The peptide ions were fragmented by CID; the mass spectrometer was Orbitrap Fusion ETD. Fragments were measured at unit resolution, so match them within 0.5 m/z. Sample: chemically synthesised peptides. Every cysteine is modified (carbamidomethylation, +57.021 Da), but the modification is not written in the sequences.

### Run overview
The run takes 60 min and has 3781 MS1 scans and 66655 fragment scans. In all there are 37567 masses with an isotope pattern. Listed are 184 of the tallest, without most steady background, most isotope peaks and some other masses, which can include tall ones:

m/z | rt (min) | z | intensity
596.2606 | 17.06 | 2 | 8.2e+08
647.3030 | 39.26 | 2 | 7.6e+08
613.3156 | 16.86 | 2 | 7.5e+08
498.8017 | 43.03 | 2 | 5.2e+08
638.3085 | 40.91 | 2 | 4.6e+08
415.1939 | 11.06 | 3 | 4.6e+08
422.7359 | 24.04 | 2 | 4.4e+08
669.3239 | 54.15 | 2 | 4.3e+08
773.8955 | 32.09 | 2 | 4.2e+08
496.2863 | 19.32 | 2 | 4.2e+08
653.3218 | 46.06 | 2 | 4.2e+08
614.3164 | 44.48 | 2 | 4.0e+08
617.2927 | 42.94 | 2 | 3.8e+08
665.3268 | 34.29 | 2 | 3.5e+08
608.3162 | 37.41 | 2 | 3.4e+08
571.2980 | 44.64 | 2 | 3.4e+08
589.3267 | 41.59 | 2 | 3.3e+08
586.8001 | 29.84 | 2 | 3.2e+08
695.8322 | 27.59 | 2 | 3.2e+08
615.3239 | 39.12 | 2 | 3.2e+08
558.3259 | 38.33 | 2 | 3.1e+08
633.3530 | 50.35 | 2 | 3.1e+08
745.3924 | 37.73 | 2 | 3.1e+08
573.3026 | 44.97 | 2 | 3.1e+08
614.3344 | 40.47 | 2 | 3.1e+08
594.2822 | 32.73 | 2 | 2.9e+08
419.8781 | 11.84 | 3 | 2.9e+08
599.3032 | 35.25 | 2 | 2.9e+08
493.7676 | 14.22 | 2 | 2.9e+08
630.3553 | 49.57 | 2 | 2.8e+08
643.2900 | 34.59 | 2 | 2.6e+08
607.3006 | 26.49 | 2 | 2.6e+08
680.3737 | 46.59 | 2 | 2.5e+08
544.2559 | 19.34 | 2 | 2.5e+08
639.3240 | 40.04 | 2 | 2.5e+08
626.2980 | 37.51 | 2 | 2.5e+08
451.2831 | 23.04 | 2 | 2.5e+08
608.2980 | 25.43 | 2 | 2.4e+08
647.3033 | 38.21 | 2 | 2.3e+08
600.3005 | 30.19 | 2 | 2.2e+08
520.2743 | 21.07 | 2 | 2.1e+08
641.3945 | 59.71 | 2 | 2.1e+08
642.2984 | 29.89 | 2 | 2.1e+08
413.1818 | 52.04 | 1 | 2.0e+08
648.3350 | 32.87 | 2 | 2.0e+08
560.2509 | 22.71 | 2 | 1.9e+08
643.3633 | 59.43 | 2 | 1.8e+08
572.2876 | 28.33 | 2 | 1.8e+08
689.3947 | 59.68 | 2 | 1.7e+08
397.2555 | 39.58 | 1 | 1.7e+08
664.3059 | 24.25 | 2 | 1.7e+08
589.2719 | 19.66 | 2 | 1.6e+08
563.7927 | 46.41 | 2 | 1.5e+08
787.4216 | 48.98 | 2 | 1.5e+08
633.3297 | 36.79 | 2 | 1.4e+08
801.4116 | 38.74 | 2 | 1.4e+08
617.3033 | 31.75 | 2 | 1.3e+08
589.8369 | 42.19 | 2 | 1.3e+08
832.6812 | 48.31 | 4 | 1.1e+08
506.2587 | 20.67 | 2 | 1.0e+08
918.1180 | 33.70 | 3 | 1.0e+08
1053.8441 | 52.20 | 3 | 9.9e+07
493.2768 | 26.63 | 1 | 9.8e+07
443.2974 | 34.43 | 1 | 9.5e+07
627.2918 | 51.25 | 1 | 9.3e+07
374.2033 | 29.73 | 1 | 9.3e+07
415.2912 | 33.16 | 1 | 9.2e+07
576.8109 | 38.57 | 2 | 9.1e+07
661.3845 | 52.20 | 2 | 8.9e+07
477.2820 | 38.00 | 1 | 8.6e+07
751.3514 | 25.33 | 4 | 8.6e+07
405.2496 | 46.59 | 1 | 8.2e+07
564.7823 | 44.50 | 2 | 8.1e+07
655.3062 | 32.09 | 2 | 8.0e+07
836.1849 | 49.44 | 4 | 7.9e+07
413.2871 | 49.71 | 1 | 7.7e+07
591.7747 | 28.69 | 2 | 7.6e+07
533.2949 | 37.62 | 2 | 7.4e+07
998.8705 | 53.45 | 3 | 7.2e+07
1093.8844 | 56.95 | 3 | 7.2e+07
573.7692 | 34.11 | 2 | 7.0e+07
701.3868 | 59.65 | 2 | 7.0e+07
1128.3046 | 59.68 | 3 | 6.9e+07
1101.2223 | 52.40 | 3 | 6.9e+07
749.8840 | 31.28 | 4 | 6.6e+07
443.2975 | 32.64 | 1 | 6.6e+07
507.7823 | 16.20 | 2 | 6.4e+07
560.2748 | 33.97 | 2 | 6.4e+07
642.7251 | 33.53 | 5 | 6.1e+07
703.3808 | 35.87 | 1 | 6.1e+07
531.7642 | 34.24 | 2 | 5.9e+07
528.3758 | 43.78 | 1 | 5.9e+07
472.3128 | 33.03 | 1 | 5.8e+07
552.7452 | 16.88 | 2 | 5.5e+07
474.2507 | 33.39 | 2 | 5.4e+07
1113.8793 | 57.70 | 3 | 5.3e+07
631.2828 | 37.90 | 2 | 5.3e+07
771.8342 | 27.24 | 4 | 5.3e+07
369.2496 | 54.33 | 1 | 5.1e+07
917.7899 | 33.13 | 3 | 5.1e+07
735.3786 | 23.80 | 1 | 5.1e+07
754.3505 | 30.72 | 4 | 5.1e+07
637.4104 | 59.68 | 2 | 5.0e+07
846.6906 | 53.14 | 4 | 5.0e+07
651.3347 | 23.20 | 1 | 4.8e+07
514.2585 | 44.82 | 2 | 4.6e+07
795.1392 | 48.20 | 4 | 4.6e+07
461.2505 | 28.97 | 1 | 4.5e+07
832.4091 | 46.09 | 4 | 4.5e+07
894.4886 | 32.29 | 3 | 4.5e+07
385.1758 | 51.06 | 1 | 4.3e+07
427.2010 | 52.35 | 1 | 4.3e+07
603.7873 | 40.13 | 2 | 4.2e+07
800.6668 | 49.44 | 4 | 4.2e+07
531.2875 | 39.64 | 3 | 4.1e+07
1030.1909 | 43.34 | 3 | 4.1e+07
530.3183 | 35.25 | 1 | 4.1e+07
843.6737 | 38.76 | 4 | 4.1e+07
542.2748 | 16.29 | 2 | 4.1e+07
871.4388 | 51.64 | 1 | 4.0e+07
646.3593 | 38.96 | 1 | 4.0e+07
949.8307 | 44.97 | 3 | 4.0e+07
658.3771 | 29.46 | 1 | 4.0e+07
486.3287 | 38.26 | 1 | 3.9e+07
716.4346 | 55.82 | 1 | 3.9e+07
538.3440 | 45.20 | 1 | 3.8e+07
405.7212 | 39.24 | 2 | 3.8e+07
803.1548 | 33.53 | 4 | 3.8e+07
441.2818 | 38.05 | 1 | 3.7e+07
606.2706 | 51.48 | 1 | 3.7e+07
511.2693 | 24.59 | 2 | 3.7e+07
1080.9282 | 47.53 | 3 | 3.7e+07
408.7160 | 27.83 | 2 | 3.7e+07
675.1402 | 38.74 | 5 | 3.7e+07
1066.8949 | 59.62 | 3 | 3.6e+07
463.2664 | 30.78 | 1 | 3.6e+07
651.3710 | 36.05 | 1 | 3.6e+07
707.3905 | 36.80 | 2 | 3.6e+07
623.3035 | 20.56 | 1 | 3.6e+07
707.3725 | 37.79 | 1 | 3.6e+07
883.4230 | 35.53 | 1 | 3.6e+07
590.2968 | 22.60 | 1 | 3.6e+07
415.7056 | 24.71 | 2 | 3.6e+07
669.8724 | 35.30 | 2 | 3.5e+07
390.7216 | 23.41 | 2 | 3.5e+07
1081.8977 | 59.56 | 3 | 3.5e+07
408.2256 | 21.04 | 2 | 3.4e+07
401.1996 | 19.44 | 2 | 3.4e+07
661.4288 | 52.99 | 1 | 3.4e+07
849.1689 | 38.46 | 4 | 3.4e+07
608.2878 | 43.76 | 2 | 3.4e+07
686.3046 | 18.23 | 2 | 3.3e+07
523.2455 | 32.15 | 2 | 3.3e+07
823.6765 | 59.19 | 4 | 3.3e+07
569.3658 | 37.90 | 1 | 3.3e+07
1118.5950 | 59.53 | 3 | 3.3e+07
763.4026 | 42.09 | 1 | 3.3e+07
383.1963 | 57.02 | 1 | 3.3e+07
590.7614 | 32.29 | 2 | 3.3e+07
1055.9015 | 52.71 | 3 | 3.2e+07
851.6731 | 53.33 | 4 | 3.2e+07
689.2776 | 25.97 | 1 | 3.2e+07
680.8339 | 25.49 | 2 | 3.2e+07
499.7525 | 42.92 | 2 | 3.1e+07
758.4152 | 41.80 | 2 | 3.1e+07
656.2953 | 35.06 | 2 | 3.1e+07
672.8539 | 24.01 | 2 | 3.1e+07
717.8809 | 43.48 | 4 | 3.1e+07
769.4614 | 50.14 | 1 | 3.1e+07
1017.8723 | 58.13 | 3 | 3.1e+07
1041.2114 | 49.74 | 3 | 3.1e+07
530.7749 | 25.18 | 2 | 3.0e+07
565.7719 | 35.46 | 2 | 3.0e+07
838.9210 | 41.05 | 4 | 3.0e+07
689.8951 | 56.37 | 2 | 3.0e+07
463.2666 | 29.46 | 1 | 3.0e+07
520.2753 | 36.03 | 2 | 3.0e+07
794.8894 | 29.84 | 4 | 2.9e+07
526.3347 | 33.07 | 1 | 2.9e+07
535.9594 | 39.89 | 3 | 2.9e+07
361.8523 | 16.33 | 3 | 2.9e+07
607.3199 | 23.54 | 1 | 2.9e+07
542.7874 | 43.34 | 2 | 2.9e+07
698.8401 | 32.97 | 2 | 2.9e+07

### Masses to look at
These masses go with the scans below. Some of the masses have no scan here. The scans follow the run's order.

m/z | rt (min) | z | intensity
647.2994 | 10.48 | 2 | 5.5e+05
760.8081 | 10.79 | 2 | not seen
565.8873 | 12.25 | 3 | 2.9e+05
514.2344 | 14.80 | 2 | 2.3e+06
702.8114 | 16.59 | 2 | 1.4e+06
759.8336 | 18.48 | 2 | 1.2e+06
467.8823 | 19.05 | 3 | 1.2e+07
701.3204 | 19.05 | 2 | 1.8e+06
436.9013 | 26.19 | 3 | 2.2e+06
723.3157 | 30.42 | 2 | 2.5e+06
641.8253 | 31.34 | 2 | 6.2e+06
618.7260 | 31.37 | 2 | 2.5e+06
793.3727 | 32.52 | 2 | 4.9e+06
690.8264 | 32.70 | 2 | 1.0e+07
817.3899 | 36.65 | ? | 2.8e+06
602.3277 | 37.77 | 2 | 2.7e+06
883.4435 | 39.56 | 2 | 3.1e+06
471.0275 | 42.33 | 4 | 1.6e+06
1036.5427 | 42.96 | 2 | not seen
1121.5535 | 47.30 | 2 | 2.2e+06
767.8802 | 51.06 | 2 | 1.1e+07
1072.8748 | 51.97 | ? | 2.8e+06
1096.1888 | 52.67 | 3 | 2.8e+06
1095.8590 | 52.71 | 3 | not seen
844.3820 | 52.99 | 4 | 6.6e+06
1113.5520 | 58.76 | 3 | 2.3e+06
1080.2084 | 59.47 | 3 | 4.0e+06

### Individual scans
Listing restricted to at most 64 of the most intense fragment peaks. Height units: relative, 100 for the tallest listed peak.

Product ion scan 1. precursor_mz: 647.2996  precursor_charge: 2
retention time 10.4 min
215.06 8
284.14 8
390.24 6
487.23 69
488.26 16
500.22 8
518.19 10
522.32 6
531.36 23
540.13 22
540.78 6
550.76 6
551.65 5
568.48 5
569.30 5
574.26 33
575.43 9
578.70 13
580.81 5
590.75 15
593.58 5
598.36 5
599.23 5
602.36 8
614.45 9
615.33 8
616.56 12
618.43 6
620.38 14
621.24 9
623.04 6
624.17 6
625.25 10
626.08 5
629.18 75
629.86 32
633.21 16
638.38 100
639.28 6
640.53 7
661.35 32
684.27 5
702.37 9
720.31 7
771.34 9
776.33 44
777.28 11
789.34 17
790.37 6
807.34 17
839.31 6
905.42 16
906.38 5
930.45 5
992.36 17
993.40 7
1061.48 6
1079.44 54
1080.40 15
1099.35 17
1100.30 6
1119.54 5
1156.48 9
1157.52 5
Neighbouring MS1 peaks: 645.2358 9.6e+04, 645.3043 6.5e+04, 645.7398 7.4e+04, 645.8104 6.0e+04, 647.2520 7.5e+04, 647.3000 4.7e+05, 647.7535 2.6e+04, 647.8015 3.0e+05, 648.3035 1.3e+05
Interpretation: ITSSEDSSPSQR [very high, 99%]
Fragment ions: 390.24 (y3) | 487.23 (y4) | 574.26 (y5) | 661.35 (y6) | 776.33 (y7) | 905.42 (y8) | 992.36 (y9) | 1079.44 (y10) | 540.13 (y10^2) | 590.75 (y11^2) | 215.06 (b2) | 518.19 (b5) | 633.21 (b6) | 720.31 (b7) | 807.34 (b8) | 1119.54 (b11) | 1061.48 (y10-H2O) | 531.36 (y10-H2O^2) | 284.14 (b3-H2O) | 500.22 (b5-H2O) | 789.34 (b8-H2O) | 638.38 (precursor-H2O^2) | 488.26 (y4 13C) | 575.43 (y5 13C) | 777.28 (y7 13C) | 790.37 (b8-H2O 13C) | 906.38 (y8 13C) | 993.40 (y9 13C) | 1080.40 (y10 13C)

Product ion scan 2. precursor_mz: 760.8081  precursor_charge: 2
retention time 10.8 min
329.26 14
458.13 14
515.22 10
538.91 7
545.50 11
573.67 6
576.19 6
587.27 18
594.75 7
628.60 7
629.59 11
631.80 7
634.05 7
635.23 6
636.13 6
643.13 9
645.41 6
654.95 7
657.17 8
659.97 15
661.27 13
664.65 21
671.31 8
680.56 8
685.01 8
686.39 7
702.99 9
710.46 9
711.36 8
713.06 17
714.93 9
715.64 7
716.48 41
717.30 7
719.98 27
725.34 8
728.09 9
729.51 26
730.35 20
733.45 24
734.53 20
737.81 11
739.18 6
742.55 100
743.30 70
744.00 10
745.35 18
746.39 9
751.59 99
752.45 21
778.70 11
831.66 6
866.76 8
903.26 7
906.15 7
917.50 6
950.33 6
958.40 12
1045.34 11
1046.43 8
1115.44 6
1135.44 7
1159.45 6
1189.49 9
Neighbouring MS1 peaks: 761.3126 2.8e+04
Interpretation: SDEGSSNQEEEGPR [very high, 99%]
Fragment ions: 329.26 (y3) | 587.27 (y5) | 716.48 (y6) | 958.40 (y8) | 1189.49 (y11) | 659.97 (y12^2) | 1115.44 (y10-NH3) | 458.13 (y4 or b5-H2O) | 1045.34 (y9 or b10-H2O) | 751.59 (precursor-H2O^2)

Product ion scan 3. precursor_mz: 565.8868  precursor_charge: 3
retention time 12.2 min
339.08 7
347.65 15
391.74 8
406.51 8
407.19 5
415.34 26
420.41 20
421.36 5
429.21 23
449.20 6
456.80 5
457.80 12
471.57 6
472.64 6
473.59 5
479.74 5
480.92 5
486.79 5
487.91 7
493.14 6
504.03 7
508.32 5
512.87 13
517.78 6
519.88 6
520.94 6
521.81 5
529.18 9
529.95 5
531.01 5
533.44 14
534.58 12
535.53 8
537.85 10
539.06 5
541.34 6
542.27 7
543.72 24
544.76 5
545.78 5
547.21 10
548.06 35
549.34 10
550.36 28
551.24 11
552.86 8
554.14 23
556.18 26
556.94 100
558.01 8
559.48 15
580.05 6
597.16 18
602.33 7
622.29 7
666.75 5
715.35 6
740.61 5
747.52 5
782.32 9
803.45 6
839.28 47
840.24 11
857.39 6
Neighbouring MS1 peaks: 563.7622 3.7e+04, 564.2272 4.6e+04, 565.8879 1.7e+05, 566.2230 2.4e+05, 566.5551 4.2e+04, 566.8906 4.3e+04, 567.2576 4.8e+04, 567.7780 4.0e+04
Interpretation: SHSGNNPYGCEECGK [very high, 99%]
Fragment ions: 493.14 (y4) | 622.29 (y5) | 782.32 (y6) | 391.74 (y6^2) | 839.28 (y7) | 550.36 (y9^2) | 597.16 (b6) | 347.65 (b7^2) | 857.39 (b8) | 429.21 (b8^2) | 457.80 (b9^2) | 537.85 (b10^2) | 420.41 (y7^2 or b8-H2O^2) | 840.24 (y7 13C)

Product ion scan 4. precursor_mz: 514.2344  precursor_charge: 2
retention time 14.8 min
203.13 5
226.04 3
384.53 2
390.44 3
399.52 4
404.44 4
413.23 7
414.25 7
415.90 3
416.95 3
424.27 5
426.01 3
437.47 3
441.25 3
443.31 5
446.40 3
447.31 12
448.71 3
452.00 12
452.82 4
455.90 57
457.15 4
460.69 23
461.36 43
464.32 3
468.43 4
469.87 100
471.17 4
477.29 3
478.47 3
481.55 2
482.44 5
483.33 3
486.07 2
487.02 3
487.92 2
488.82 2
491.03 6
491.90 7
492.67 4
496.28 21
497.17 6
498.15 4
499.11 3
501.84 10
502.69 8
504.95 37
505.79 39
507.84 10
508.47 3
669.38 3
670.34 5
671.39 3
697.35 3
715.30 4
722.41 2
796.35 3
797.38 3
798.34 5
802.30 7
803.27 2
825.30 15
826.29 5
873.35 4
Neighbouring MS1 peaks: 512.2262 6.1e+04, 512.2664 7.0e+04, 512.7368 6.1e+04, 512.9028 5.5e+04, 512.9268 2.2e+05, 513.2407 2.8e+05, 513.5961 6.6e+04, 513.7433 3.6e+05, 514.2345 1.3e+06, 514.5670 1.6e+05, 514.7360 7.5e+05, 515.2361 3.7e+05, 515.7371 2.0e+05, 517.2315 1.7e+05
Interpretation: GPASSHCQLA [very high, 99%]
Fragment ions: 203.13 (y2) | 715.30 (y6) | 802.30 (y7) | 873.35 (y8) | 226.04 (b3) | 825.30 (b8) | 469.87 (b9^2) | 460.69 (b9-H2O^2) | 504.95 (precursor-H2O^2) | 803.27 (y7 13C) | 826.29 (b8 13C)

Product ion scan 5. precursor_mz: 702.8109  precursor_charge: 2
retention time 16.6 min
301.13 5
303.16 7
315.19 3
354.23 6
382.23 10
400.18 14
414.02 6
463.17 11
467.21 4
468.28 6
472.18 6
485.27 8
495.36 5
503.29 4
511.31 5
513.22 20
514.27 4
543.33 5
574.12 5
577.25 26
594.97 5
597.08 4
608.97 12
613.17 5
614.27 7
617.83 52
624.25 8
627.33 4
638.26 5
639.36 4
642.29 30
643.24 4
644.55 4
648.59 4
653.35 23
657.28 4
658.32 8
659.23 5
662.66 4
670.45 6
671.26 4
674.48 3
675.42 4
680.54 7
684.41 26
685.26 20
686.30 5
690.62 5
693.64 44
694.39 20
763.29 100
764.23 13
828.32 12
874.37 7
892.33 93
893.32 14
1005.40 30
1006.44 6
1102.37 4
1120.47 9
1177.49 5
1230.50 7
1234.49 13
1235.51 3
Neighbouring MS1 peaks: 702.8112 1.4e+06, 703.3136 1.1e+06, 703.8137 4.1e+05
Interpretation: VAGGDIEGENCGAR [very high, 99%]
Fragment ions: 303.16 (y3) | 463.17 (y4) | 577.25 (y5) | 763.29 (y7) | 892.33 (y8) | 1005.40 (y9) | 503.29 (y9^2) | 1120.47 (y10) | 1177.49 (y11) | 1234.49 (y12) | 617.83 (y12^2) | 653.35 (y13^2) | 400.18 (b5) | 513.22 (b6) | 642.29 (b7) | 828.32 (b9) | 1230.50 (b13) | 874.37 (y8-H2O) | 608.97 (y12-H2O^2) | 495.36 (b6-H2O) | 624.25 (b7-H2O) | 485.27 (a6) | 614.27 (a7) | 382.23 (b5-H2O or y7^2) | 693.64 (precursor-H2O^2) | 514.27 (b6 13C) | 643.24 (b7 13C) | 764.23 (y7 13C) | 893.32 (y8 13C) | 1006.44 (y9 13C) | 1235.51 (y12 13C)

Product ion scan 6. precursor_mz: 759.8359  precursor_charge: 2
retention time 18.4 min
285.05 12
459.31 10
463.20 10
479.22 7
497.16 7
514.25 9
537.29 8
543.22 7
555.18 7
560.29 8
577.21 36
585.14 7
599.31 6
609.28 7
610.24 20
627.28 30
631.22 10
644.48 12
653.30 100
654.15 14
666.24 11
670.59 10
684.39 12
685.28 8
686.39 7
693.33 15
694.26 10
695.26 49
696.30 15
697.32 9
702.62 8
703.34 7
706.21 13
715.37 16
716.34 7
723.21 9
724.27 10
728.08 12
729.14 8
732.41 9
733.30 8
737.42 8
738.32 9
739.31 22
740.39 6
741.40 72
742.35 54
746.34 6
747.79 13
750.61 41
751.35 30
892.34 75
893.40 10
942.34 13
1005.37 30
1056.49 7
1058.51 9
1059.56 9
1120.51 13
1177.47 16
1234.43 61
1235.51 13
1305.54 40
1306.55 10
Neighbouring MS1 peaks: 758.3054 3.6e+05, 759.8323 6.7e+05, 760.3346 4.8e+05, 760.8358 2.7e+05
Compared with scan 5, the neutral mass is about 114.05 Da heavier. The peaks in common include scan 5's y4, y5, y8, y9, y10, y11, y12 and y13^2. Moved by the same mass: that scan's b5 to 514.25 (b6 here), b6 to 627.28 (b7 here), b9 to 942.34 (b10 here).
Interpretation: NVAGGDIEGENCGAR [very high, 99%]
Fragment ions: 463.20 (y4) | 577.21 (y5) | 706.21 (y6) | 892.34 (y8) | 1005.37 (y9) | 1120.51 (y10) | 1177.47 (y11) | 1234.43 (y12) | 1305.54 (y13) | 653.30 (y13^2) | 285.05 (b3) | 514.25 (b6) | 627.28 (b7) | 942.34 (b10) | 1056.49 (b11) | 746.34 (y7-NH3) | 497.16 (b6-NH3) | 609.28 (b7-H2O) | 610.24 (b7-NH3) | 738.32 (b8-H2O) | 739.31 (b8-NH3) | 599.31 (a7) | 750.61 (precursor-H2O^2) | 740.39 (b8-NH3 13C) | 893.40 (y8 13C) | 1235.51 (y12 13C) | 1306.55 (y13 13C)

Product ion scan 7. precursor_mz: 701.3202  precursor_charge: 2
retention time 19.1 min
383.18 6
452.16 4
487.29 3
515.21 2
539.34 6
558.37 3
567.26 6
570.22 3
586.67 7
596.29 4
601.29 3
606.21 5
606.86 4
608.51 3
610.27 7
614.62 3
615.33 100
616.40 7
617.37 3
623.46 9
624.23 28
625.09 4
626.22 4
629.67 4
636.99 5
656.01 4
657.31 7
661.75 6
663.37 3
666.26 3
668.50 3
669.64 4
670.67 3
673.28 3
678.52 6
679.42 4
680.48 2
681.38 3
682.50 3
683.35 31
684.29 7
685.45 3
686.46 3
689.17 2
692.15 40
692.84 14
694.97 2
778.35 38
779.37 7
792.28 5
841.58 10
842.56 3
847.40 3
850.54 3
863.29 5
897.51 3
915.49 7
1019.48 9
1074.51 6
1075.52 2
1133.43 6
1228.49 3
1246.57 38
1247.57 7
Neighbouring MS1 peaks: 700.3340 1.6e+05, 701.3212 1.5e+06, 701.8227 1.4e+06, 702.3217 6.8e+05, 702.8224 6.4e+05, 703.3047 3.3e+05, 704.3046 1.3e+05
Interpretation: GDGPCHPAAGVNIH [very high, 99%]
Fragment ions: 383.18 (y3) | 539.34 (y5) | 610.27 (y6) | 681.38 (y7) | 778.35 (y8) | 915.49 (y9) | 615.33 (y12^2) | 487.29 (b5) | 624.23 (b6) | 792.28 (b8) | 863.29 (b9) | 1019.48 (b11) | 1133.43 (b12) | 1246.57 (b13) | 663.37 (y7-H2O) | 897.51 (y9-H2O) | 606.21 (b6-H2O) | 1228.49 (b13-H2O) | 596.29 (a6) | 692.15 (precursor-H2O^2) | 625.09 (b6 13C) | 779.37 (y8 13C) | 1247.57 (b13 13C)

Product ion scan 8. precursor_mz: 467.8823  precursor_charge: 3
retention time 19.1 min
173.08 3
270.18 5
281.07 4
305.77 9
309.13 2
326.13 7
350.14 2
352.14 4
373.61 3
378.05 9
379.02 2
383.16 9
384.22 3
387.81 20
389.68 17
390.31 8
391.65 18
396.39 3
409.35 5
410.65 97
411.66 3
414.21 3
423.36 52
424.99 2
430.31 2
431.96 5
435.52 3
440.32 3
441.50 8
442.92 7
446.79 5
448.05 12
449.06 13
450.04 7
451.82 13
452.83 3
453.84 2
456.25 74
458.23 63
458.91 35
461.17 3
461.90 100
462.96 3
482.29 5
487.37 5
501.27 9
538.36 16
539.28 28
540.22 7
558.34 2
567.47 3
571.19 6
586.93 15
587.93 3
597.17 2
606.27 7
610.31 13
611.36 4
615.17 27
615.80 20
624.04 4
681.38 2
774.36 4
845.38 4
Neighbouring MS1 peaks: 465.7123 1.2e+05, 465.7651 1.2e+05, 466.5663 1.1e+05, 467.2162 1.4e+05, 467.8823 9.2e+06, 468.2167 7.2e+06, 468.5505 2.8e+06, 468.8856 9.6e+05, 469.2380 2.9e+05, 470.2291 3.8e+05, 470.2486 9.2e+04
Same neutral mass as scan 7, in a different charge state and at about the same time. Shared peaks include scan 7's y3, y5, y6 and y7.
Interpretation: GDGPCHPAAGVNIH [very high, 99%]
Fragment ions: 383.16 (y3) | 482.29 (y4) | 539.28 (y5) | 610.31 (y6) | 305.77 (y6^2) | 681.38 (y7) | 389.68 (y8^2) | 458.23 (y9^2) | 538.36 (y10^2) | 586.93 (y11^2) | 391.65 (y11^3) | 410.65 (y12^3) | 449.06 (y13^3) | 173.08 (b2) | 309.13 (b4-H2O) | 387.81 (b8-H2O^2) | 423.36 (b9-H2O^2) | 451.82 (b10-H2O^2) | 501.27 (b11-H2O^2) | 461.90 (precursor-H2O^3) | 384.22 (y3 13C) | 540.22 (y5 13C) | 611.36 (y6 13C)

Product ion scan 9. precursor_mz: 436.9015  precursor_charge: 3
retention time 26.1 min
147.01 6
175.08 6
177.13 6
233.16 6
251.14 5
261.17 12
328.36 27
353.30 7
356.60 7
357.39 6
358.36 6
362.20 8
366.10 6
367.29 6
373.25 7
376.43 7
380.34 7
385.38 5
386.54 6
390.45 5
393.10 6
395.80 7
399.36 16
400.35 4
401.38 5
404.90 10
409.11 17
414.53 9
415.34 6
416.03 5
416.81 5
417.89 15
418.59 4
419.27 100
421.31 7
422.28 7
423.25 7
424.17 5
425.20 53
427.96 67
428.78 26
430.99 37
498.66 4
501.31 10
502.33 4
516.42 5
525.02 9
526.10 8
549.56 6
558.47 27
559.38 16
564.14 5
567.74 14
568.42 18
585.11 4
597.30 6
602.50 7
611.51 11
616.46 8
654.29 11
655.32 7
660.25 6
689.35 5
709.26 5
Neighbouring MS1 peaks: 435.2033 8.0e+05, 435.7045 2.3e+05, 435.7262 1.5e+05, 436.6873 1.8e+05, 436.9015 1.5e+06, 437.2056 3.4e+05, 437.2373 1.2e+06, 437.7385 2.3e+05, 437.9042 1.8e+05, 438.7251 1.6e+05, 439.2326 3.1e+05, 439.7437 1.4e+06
Interpretation: SSGHLDGPGGAILK [very high, 99%]
Fragment ions: 373.25 (y3) | 501.31 (y5) | 558.47 (y6) | 328.36 (y7^2) | 414.53 (y9^2) | 567.74 (y12^2) | 611.51 (y13^2) | 175.08 (b2) | 597.30 (b6) | 654.29 (b7) | 404.90 (b9^2) | 430.99 (precursor-H2O^3) | 502.33 (y5 13C)

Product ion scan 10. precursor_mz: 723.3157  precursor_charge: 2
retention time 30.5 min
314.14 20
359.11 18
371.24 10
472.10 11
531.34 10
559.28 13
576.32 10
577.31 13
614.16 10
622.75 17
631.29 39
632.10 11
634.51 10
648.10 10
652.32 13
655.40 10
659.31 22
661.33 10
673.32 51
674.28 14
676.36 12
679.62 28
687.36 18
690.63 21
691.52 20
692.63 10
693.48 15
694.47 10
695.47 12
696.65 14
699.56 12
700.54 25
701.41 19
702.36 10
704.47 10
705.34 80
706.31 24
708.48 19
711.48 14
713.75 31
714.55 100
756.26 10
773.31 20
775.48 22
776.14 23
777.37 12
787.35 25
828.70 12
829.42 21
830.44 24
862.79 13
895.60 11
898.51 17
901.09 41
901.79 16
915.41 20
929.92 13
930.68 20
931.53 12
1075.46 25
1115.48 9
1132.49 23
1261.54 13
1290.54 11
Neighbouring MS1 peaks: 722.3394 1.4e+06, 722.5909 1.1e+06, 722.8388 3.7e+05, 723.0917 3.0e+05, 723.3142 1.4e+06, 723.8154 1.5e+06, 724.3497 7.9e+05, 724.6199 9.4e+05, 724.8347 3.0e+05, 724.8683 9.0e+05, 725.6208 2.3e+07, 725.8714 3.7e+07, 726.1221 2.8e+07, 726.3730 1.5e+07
Interpretation: SPWCQNPYVSAH [very high, 99%]
Fragment ions: 314.14 (y3) | 576.32 (y5) | 673.32 (y6) | 787.35 (y7) | 915.41 (y8) | 1075.46 (y9) | 1261.54 (y10) | 371.24 (b3) | 531.34 (b4) | 659.31 (b5) | 773.31 (b6) | 1132.49 (b9) | 1290.54 (b11) | 756.26 (b6-NH3) | 1115.48 (b9-NH3) | 631.29 (y10^2 or a5) | 714.55 (precursor-H2O^2) | 674.28 (y6 13C)

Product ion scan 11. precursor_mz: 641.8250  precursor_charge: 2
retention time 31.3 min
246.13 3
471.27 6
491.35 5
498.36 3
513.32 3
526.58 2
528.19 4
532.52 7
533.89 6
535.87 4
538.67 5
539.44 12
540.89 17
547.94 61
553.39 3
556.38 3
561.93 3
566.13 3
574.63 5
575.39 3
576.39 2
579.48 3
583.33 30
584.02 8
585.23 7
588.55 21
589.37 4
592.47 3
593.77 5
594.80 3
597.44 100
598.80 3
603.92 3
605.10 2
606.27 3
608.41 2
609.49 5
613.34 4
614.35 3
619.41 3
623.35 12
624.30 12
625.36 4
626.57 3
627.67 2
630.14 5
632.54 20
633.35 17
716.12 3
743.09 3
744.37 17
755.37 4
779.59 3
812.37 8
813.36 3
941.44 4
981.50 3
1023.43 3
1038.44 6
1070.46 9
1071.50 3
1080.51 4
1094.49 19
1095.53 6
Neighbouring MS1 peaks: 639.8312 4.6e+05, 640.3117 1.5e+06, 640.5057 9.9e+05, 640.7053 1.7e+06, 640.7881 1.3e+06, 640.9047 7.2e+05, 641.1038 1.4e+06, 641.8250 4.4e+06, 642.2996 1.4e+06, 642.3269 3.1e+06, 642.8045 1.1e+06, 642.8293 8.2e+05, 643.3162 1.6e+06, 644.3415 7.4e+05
Interpretation: VIEEHFGPNAVA [very high, 99%]
Fragment ions: 528.19 (y6) | 941.44 (y9) | 1070.46 (y10) | 608.41 (b5) | 755.37 (b6) | 1023.43 (b9) | 1094.49 (b10) | 547.94 (b10^2) | 597.44 (b11^2) | 583.33 (y11-H2O^2) | 812.37 (y8 or b7) | 632.54 (precursor-H2O^2) | 1071.50 (y10 13C) | 1095.53 (b10 13C)

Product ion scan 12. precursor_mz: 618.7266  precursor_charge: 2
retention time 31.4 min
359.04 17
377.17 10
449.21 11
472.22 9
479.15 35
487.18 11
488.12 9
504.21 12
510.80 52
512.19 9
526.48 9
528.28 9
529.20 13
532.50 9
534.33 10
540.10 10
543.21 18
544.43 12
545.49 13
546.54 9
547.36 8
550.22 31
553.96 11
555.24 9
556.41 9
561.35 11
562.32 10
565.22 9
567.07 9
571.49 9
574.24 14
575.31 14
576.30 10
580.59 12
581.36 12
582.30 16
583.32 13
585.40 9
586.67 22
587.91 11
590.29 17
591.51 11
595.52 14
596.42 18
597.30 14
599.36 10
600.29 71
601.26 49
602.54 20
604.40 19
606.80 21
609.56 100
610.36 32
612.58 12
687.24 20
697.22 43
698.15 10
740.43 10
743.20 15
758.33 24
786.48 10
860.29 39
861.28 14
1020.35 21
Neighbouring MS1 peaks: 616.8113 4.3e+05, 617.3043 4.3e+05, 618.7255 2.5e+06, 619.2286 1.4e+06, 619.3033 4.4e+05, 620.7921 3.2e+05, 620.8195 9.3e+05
Interpretation: DTCYFAHCY [very high, 99%]
Fragment ions: 479.15 (y3) | 550.22 (y4) | 697.22 (y5) | 860.29 (y6) | 1020.35 (y7) | 510.80 (y7^2) | 561.35 (y8^2) | 377.17 (b3) | 540.10 (b4) | 687.24 (b5) | 758.33 (b6) | 359.04 (b3-H2O) | 609.56 (precursor-H2O^2) | 698.15 (y5 13C) | 861.28 (y6 13C)

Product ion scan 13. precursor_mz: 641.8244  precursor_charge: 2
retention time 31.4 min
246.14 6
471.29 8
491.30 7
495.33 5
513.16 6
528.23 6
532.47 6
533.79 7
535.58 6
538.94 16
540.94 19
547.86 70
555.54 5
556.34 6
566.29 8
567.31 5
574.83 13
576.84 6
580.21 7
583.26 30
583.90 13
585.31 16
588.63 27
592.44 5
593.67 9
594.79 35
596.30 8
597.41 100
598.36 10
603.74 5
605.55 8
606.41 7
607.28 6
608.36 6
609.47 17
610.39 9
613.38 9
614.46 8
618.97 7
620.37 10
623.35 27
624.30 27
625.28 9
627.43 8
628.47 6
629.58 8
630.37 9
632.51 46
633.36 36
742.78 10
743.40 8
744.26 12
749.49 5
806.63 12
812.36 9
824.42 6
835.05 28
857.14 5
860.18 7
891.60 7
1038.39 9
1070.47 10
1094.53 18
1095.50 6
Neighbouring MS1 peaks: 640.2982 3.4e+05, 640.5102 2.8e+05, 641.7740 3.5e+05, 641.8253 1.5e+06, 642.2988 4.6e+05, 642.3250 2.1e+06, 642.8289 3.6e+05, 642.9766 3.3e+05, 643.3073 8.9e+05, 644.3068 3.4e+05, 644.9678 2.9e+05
The same precursor as scan 11 and at about the same time. Recurring here: scan 11's b5, b10, b10^2, b11^2, y6 and y10.
Interpretation: VIEEHFGPNAVA [very high, 99%]
Fragment ions: 528.23 (y6) | 1070.47 (y10) | 592.44 (y11^2) | 608.36 (b5) | 1094.53 (b10) | 547.86 (b10^2) | 597.41 (b11^2) | 891.60 (b8-H2O) | 580.21 (a5) | 812.36 (y8 or b7) | 632.51 (precursor-H2O^2) | 1095.50 (b10 13C)

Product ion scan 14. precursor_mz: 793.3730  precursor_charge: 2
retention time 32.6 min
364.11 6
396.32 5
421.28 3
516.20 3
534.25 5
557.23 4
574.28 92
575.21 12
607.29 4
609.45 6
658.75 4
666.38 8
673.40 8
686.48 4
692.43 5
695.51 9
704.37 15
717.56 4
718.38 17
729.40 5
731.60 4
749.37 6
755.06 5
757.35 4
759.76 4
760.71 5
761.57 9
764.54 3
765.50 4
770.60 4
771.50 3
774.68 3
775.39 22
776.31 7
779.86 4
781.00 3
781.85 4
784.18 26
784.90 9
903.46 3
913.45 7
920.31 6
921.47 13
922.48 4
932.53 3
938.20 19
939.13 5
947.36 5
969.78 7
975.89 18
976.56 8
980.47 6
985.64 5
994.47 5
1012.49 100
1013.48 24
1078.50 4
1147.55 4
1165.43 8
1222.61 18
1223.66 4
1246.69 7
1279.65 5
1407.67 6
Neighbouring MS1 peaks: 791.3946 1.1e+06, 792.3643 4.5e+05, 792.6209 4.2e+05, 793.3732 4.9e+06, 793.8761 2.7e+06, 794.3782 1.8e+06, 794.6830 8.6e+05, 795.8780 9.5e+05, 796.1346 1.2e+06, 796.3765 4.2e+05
Interpretation: GHILSGTSCVPLGQC [very high, 99%]
Fragment ions: 364.11 (y3) | 574.28 (y5) | 673.40 (y6) | 1078.50 (y10) | 1165.43 (y11) | 421.28 (b4) | 666.38 (b7) | 913.45 (b9) | 1012.49 (b10) | 1222.61 (b12) | 1279.65 (b13) | 1407.67 (b14) | 704.37 (b14^2) | 557.23 (y5-NH3) | 903.46 (y8-NH3) | 1147.55 (y11-H2O) | 994.47 (b10-H2O) | 695.51 (b14-H2O^2) | 784.18 (precursor-H2O^2) | 575.21 (y5 13C) | 1013.48 (b10 13C) | 1223.66 (b12 13C)

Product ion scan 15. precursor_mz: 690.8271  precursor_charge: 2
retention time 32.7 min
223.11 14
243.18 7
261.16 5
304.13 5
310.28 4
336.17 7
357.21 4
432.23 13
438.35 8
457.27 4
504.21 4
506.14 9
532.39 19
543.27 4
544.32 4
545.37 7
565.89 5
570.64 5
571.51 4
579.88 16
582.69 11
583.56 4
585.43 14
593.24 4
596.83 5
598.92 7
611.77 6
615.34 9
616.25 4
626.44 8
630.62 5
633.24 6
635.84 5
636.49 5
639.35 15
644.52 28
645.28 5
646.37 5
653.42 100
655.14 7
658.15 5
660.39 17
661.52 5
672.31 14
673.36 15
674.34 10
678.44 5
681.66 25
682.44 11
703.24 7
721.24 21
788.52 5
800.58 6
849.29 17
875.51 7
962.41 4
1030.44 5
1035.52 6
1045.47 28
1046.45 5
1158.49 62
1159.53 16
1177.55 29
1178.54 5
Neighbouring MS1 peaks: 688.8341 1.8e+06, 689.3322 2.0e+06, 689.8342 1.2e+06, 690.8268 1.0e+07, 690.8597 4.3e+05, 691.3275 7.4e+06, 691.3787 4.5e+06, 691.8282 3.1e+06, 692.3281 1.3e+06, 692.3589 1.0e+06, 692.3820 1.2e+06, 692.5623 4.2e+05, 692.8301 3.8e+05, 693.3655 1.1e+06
Interpretation: SEECSQKPVLFG [very high, 99%]
Fragment ions: 223.11 (y2) | 336.17 (y3) | 532.39 (y5) | 660.39 (y6) | 788.52 (y7) | 875.51 (y8) | 438.35 (y8^2) | 1035.52 (y9) | 582.69 (y10^2) | 506.14 (b4) | 593.24 (b5) | 721.24 (b6) | 849.29 (b7) | 1045.47 (b9) | 1158.49 (b10) | 579.88 (b10^2) | 653.42 (b11^2) | 703.24 (b6-H2O) | 681.66 (precursor-H2O^2) | 661.52 (y6 13C) | 1046.45 (b9 13C) | 1159.53 (b10 13C)

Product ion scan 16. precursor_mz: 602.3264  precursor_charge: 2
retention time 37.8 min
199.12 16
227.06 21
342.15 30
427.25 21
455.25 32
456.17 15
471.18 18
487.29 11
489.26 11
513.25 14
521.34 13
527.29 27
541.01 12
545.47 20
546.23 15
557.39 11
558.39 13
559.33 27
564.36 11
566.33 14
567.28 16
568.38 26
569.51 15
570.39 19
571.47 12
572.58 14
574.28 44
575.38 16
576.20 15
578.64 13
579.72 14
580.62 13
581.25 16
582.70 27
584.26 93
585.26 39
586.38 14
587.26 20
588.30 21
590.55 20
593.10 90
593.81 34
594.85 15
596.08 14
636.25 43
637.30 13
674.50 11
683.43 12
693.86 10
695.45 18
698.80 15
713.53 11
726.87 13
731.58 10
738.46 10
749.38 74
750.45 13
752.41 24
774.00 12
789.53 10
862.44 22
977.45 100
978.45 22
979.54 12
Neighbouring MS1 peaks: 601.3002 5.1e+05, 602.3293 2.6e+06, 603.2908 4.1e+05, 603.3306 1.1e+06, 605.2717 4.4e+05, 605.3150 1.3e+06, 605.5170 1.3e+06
Interpretation: LLDIIDSESAK [very high, 99%]
Fragment ions: 521.34 (y5) | 636.25 (y6) | 749.38 (y7) | 862.44 (y8) | 977.45 (y9) | 489.26 (y9^2) | 227.06 (b2) | 342.15 (b3) | 455.25 (b4) | 568.38 (b5) | 683.43 (b6) | 752.41 (b7-H2O) | 199.12 (a2) | 427.25 (a4) | 593.10 (precursor-H2O^2) | 637.30 (y6 13C) | 750.45 (y7 13C) | 978.45 (y9 13C)

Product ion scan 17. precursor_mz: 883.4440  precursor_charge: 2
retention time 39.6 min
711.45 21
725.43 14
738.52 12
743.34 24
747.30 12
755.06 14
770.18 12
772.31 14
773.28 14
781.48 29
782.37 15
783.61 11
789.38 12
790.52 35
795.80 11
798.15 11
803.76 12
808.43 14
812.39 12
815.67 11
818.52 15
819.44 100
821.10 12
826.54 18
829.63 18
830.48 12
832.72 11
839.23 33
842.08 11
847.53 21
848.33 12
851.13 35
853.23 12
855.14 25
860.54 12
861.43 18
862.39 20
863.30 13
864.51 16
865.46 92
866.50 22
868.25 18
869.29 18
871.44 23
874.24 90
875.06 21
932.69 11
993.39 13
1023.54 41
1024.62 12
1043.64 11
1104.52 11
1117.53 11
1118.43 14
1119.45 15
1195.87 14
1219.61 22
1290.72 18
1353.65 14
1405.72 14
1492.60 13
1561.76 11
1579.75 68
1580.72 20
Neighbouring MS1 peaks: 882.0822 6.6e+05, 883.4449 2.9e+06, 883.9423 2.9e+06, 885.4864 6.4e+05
Interpretation: LGELTMQLHPVADSSPA [very high, 99%]
Fragment ions: 743.34 (y8) | 993.39 (y10) | 1353.65 (y13) | 1023.54 (b9) | 1219.61 (b11) | 1290.72 (b12) | 1405.72 (b13) | 1579.75 (b15) | 790.52 (b15^2) | 839.23 (b16^2) | 862.39 (y9-H2O) | 1104.52 (y11-NH3) | 1561.76 (b15-H2O) | 874.24 (precursor-H2O^2) | 863.30 (y9-H2O 13C) | 1024.62 (b9 13C) | 1580.72 (b15 13C)

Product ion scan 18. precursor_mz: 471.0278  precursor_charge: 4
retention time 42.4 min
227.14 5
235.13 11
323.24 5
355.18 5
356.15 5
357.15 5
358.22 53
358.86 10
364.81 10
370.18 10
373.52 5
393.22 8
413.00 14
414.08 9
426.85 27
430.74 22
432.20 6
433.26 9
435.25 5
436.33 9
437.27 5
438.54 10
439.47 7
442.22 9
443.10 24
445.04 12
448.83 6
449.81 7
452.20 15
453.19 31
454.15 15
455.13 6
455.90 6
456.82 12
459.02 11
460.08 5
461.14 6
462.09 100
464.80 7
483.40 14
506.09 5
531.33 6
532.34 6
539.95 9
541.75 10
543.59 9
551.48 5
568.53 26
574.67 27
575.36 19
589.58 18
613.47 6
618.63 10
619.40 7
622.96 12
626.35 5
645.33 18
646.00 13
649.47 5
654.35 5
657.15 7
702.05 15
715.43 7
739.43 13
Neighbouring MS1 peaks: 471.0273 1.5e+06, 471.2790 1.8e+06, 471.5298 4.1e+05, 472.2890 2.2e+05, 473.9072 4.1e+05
Interpretation: PHILLATGLIHPSVAWR [very high, 99%]
Fragment ions: 432.20 (y3) | 531.33 (y4) | 715.43 (y6) | 358.22 (y6^2) | 426.85 (y7^2) | 483.40 (y8^2) | 539.95 (y9^2) | 568.53 (y10^2) | 654.35 (y12^2) | 235.13 (b2) | 645.33 (b6) | 459.02 (b9^2)

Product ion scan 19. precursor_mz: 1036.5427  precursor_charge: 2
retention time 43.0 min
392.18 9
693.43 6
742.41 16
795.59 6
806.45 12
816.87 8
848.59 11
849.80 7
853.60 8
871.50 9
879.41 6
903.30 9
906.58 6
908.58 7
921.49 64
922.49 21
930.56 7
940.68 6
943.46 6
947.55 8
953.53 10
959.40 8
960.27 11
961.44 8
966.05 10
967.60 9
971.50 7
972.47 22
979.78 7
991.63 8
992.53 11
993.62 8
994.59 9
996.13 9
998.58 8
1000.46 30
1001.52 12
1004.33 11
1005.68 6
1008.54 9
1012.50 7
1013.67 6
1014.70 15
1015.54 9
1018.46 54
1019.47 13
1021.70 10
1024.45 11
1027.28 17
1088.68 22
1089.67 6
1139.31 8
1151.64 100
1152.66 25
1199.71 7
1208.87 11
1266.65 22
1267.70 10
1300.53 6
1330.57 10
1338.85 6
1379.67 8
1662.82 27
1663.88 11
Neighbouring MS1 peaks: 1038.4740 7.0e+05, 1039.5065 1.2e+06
Interpretation: PGPSAPWIDPSPQPQSLGLK [high, 90%]
Fragment ions: 742.41 (y7) | 967.60 (y9) | 1151.64 (y11) | 1266.65 (y12) | 1379.67 (y13) | 1662.82 (y15) | 959.40 (y18^2) | 693.43 (b7) | 806.45 (b8) | 921.49 (b9) | 1018.46 (b10) | 1330.57 (b13) | 392.18 (b5-H2O) | 903.30 (b9-H2O) | 1000.46 (b10-H2O) | 922.49 (b9 13C) | 1001.52 (b10-H2O 13C) | 1019.47 (b10 13C) | 1152.66 (y11 13C) | 1267.70 (y12 13C) | 1663.88 (y15 13C)

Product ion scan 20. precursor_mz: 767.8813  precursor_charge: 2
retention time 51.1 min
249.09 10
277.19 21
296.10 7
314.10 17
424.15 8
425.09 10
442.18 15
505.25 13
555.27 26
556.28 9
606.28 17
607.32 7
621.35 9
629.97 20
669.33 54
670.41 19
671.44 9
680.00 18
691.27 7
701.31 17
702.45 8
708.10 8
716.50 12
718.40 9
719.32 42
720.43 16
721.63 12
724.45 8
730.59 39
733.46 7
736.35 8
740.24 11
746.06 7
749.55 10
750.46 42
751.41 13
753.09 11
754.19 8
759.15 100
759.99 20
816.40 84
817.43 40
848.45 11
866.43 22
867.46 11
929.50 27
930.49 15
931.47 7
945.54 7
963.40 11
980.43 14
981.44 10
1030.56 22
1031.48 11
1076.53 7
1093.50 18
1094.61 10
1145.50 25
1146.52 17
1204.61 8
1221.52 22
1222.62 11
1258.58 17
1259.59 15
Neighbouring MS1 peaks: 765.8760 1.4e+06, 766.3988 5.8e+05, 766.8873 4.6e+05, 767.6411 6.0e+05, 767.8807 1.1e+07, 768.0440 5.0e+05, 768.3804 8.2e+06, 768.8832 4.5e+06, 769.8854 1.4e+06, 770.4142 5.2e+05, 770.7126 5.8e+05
Interpretation: FEIDTLFNLQHTG [very high, 99%]
Fragment ions: 314.10 (y3) | 442.18 (y4) | 555.27 (y5) | 669.33 (y6) | 816.40 (y7) | 929.50 (y8) | 1030.56 (y9) | 1145.50 (y10) | 1258.58 (y11) | 629.97 (y11^2) | 277.19 (b2) | 505.25 (b4) | 606.28 (b5) | 719.32 (b6) | 866.43 (b7) | 980.43 (b8) | 1093.50 (b9) | 1221.52 (b10) | 680.00 (b11^2) | 730.59 (b12^2) | 296.10 (y3-H2O) | 424.15 (y4-H2O) | 701.31 (b6-H2O) | 848.45 (b7-H2O) | 963.40 (b8-NH3) | 1076.53 (b9-NH3) | 1204.61 (b10-NH3) | 249.09 (a2) | 691.27 (a6) | 759.15 (precursor-H2O^2) | 556.28 (y5 13C) | 607.32 (b5 13C) | 670.41 (y6 13C) | 702.45 (b6-H2O 13C) | 720.43 (b6 13C) | 817.43 (y7 13C) | 867.46 (b7 13C) | 930.49 (y8 13C) | 981.44 (b8 13C) | 1031.48 (y9 13C) | 1094.61 (b9 13C) | 1146.52 (y10 13C) | 1222.62 (b10 13C) | 1259.59 (y11 13C)

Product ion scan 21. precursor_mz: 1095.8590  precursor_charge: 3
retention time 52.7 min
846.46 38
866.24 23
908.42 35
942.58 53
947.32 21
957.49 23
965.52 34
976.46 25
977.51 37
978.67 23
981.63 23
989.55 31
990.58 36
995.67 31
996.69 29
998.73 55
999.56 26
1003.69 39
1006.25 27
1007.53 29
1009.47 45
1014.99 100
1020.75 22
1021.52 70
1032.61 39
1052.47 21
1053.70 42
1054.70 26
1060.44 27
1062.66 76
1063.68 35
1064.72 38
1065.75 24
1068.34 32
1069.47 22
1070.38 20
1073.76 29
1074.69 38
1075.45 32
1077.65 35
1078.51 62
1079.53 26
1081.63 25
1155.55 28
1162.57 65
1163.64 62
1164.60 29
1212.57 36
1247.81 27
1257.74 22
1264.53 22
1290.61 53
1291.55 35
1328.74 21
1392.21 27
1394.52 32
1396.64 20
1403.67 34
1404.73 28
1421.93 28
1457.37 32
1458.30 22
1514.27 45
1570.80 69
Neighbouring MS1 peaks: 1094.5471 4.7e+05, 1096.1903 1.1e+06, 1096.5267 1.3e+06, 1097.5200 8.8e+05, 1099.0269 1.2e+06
Interpretation: RFGADVTCGEMAVCTNLLQGQMSEWALLK [high, 90%]
Fragment ions: 846.46 (y7) | 977.51 (y8) | 1162.57 (y10) | 1290.61 (y11) | 1403.67 (y12) | 1394.52 (b13) | 998.73 (b18^2) | 1062.66 (b19^2) | 1264.53 (b23^2) | 1328.74 (b24^2) | 1421.93 (b25^2) | 1457.37 (b26^2) | 947.32 (b9-NH3) | 978.67 (y8 13C) | 1291.55 (y11 13C) | 1404.73 (y12 13C)

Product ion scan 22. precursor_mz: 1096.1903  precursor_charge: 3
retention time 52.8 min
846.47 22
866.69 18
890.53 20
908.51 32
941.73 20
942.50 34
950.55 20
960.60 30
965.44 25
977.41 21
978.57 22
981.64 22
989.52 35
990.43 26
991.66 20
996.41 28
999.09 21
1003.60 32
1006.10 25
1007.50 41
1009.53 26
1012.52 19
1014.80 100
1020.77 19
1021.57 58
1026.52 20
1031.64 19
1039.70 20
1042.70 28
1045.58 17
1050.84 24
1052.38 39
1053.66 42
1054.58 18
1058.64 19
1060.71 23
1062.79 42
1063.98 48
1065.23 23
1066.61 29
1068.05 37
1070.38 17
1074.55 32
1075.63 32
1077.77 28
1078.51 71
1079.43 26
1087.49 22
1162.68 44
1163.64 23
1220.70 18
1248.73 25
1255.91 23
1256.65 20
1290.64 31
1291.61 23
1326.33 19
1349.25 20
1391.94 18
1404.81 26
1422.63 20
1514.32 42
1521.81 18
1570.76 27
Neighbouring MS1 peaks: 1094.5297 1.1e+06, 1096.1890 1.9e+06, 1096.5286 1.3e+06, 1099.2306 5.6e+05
Interpretation: RFGADVTCGEMAVCTNLLQGQMSEWALLK selected as M+1 [very low, 20%] / RFGADVTCGEMAVCTNLLQ(+0.98)GQMSEWALLK [very low, 5%] / RFGADVTCGEMAVCTN(+0.98)LLQGQMSEWALLK [very low, 5%]
Fragment ions for the leading candidate: 846.47 (y7) | 977.41 (y8) | 1162.68 (y10) | 1290.64 (y11) | 866.69 (y15^2) | 996.41 (y17^2) | 1031.64 (y18^2) | 1062.79 (b19^2) | 1220.70 (b22^2) | 1053.66 (b19-H2O^2) | 1163.64 (y10 13C) | 1291.61 (y11 13C)

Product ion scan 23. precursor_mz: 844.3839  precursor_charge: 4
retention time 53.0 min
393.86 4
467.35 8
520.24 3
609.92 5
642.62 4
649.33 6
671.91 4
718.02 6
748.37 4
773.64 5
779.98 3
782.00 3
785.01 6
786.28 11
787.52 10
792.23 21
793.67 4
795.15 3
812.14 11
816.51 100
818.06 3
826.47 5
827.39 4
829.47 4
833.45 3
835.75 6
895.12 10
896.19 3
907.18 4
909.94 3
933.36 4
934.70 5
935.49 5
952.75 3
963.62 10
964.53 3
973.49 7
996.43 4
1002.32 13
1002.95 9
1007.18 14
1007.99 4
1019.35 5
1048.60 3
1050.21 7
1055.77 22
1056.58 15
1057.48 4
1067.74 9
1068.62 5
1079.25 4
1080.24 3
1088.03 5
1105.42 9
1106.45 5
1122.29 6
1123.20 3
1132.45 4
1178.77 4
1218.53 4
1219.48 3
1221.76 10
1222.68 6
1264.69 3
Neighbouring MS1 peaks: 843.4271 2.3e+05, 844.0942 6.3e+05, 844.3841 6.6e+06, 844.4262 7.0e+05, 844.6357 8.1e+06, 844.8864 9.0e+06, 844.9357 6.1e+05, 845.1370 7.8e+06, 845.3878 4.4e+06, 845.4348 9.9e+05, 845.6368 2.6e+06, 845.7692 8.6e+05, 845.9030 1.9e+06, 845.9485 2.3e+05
Interpretation: LPCSDNCTALMVSHILQSELGDFHEETDR [very high, 99%]
Fragment ions: 520.24 (y4) | 649.33 (y5) | 786.28 (y6) | 933.36 (y7) | 467.35 (y7^2) | 1105.42 (y9) | 1218.53 (y10) | 895.12 (y15^2) | 963.62 (y16^2) | 1007.18 (y17^2) | 1178.77 (y20^2) | 1264.69 (y22^2) | 1055.77 (y27^3) | 1019.35 (b9) | 1132.45 (b10) | 1221.76 (b22^2) | 1067.74 (b28^3) | 1002.32 (b9-NH3 or y26^3) | 1106.45 (y9 13C) | 1219.48 (y10 13C)

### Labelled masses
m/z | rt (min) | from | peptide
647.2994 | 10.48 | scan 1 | ITSSEDSSPSQR
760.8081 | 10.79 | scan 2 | SDEGSSNQEEEGPR
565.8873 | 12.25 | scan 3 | SHSGNNPYGCEECGK
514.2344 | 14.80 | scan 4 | GPASSHCQLA
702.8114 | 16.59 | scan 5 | VAGGDIEGENCGAR
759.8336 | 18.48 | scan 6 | NVAGGDIEGENCGAR
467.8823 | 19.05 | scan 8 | GDGPCHPAAGVNIH
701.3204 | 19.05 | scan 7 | GDGPCHPAAGVNIH
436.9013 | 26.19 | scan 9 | SSGHLDGPGGAILK
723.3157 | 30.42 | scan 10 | SPWCQNPYVSAH
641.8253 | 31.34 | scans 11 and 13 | VIEEHFGPNAVA
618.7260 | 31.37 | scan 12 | DTCYFAHCY
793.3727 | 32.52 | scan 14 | GHILSGTSCVPLGQC
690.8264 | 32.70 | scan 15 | SEECSQKPVLFG
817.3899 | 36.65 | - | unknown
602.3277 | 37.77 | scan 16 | LLDIIDSESAK
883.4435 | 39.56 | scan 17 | LGELTMQLHPVADSSPA
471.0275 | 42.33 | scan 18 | PHILLATGLIHPSVAWR
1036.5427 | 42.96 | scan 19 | PGPSAPWIDPSPQPQSLGLK
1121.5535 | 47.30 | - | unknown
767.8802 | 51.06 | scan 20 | FEIDTLFNLQHTG
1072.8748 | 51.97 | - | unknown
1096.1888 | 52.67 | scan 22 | RFGADVTCGEMAVCTNLLQGQMSEWALLK selected as M+1 (only a guess)
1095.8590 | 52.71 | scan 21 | RFGADVTCGEMAVCTNLLQGQMSEWALLK
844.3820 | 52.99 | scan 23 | LPCSDNCTALMVSHILQSELGDFHEETDR
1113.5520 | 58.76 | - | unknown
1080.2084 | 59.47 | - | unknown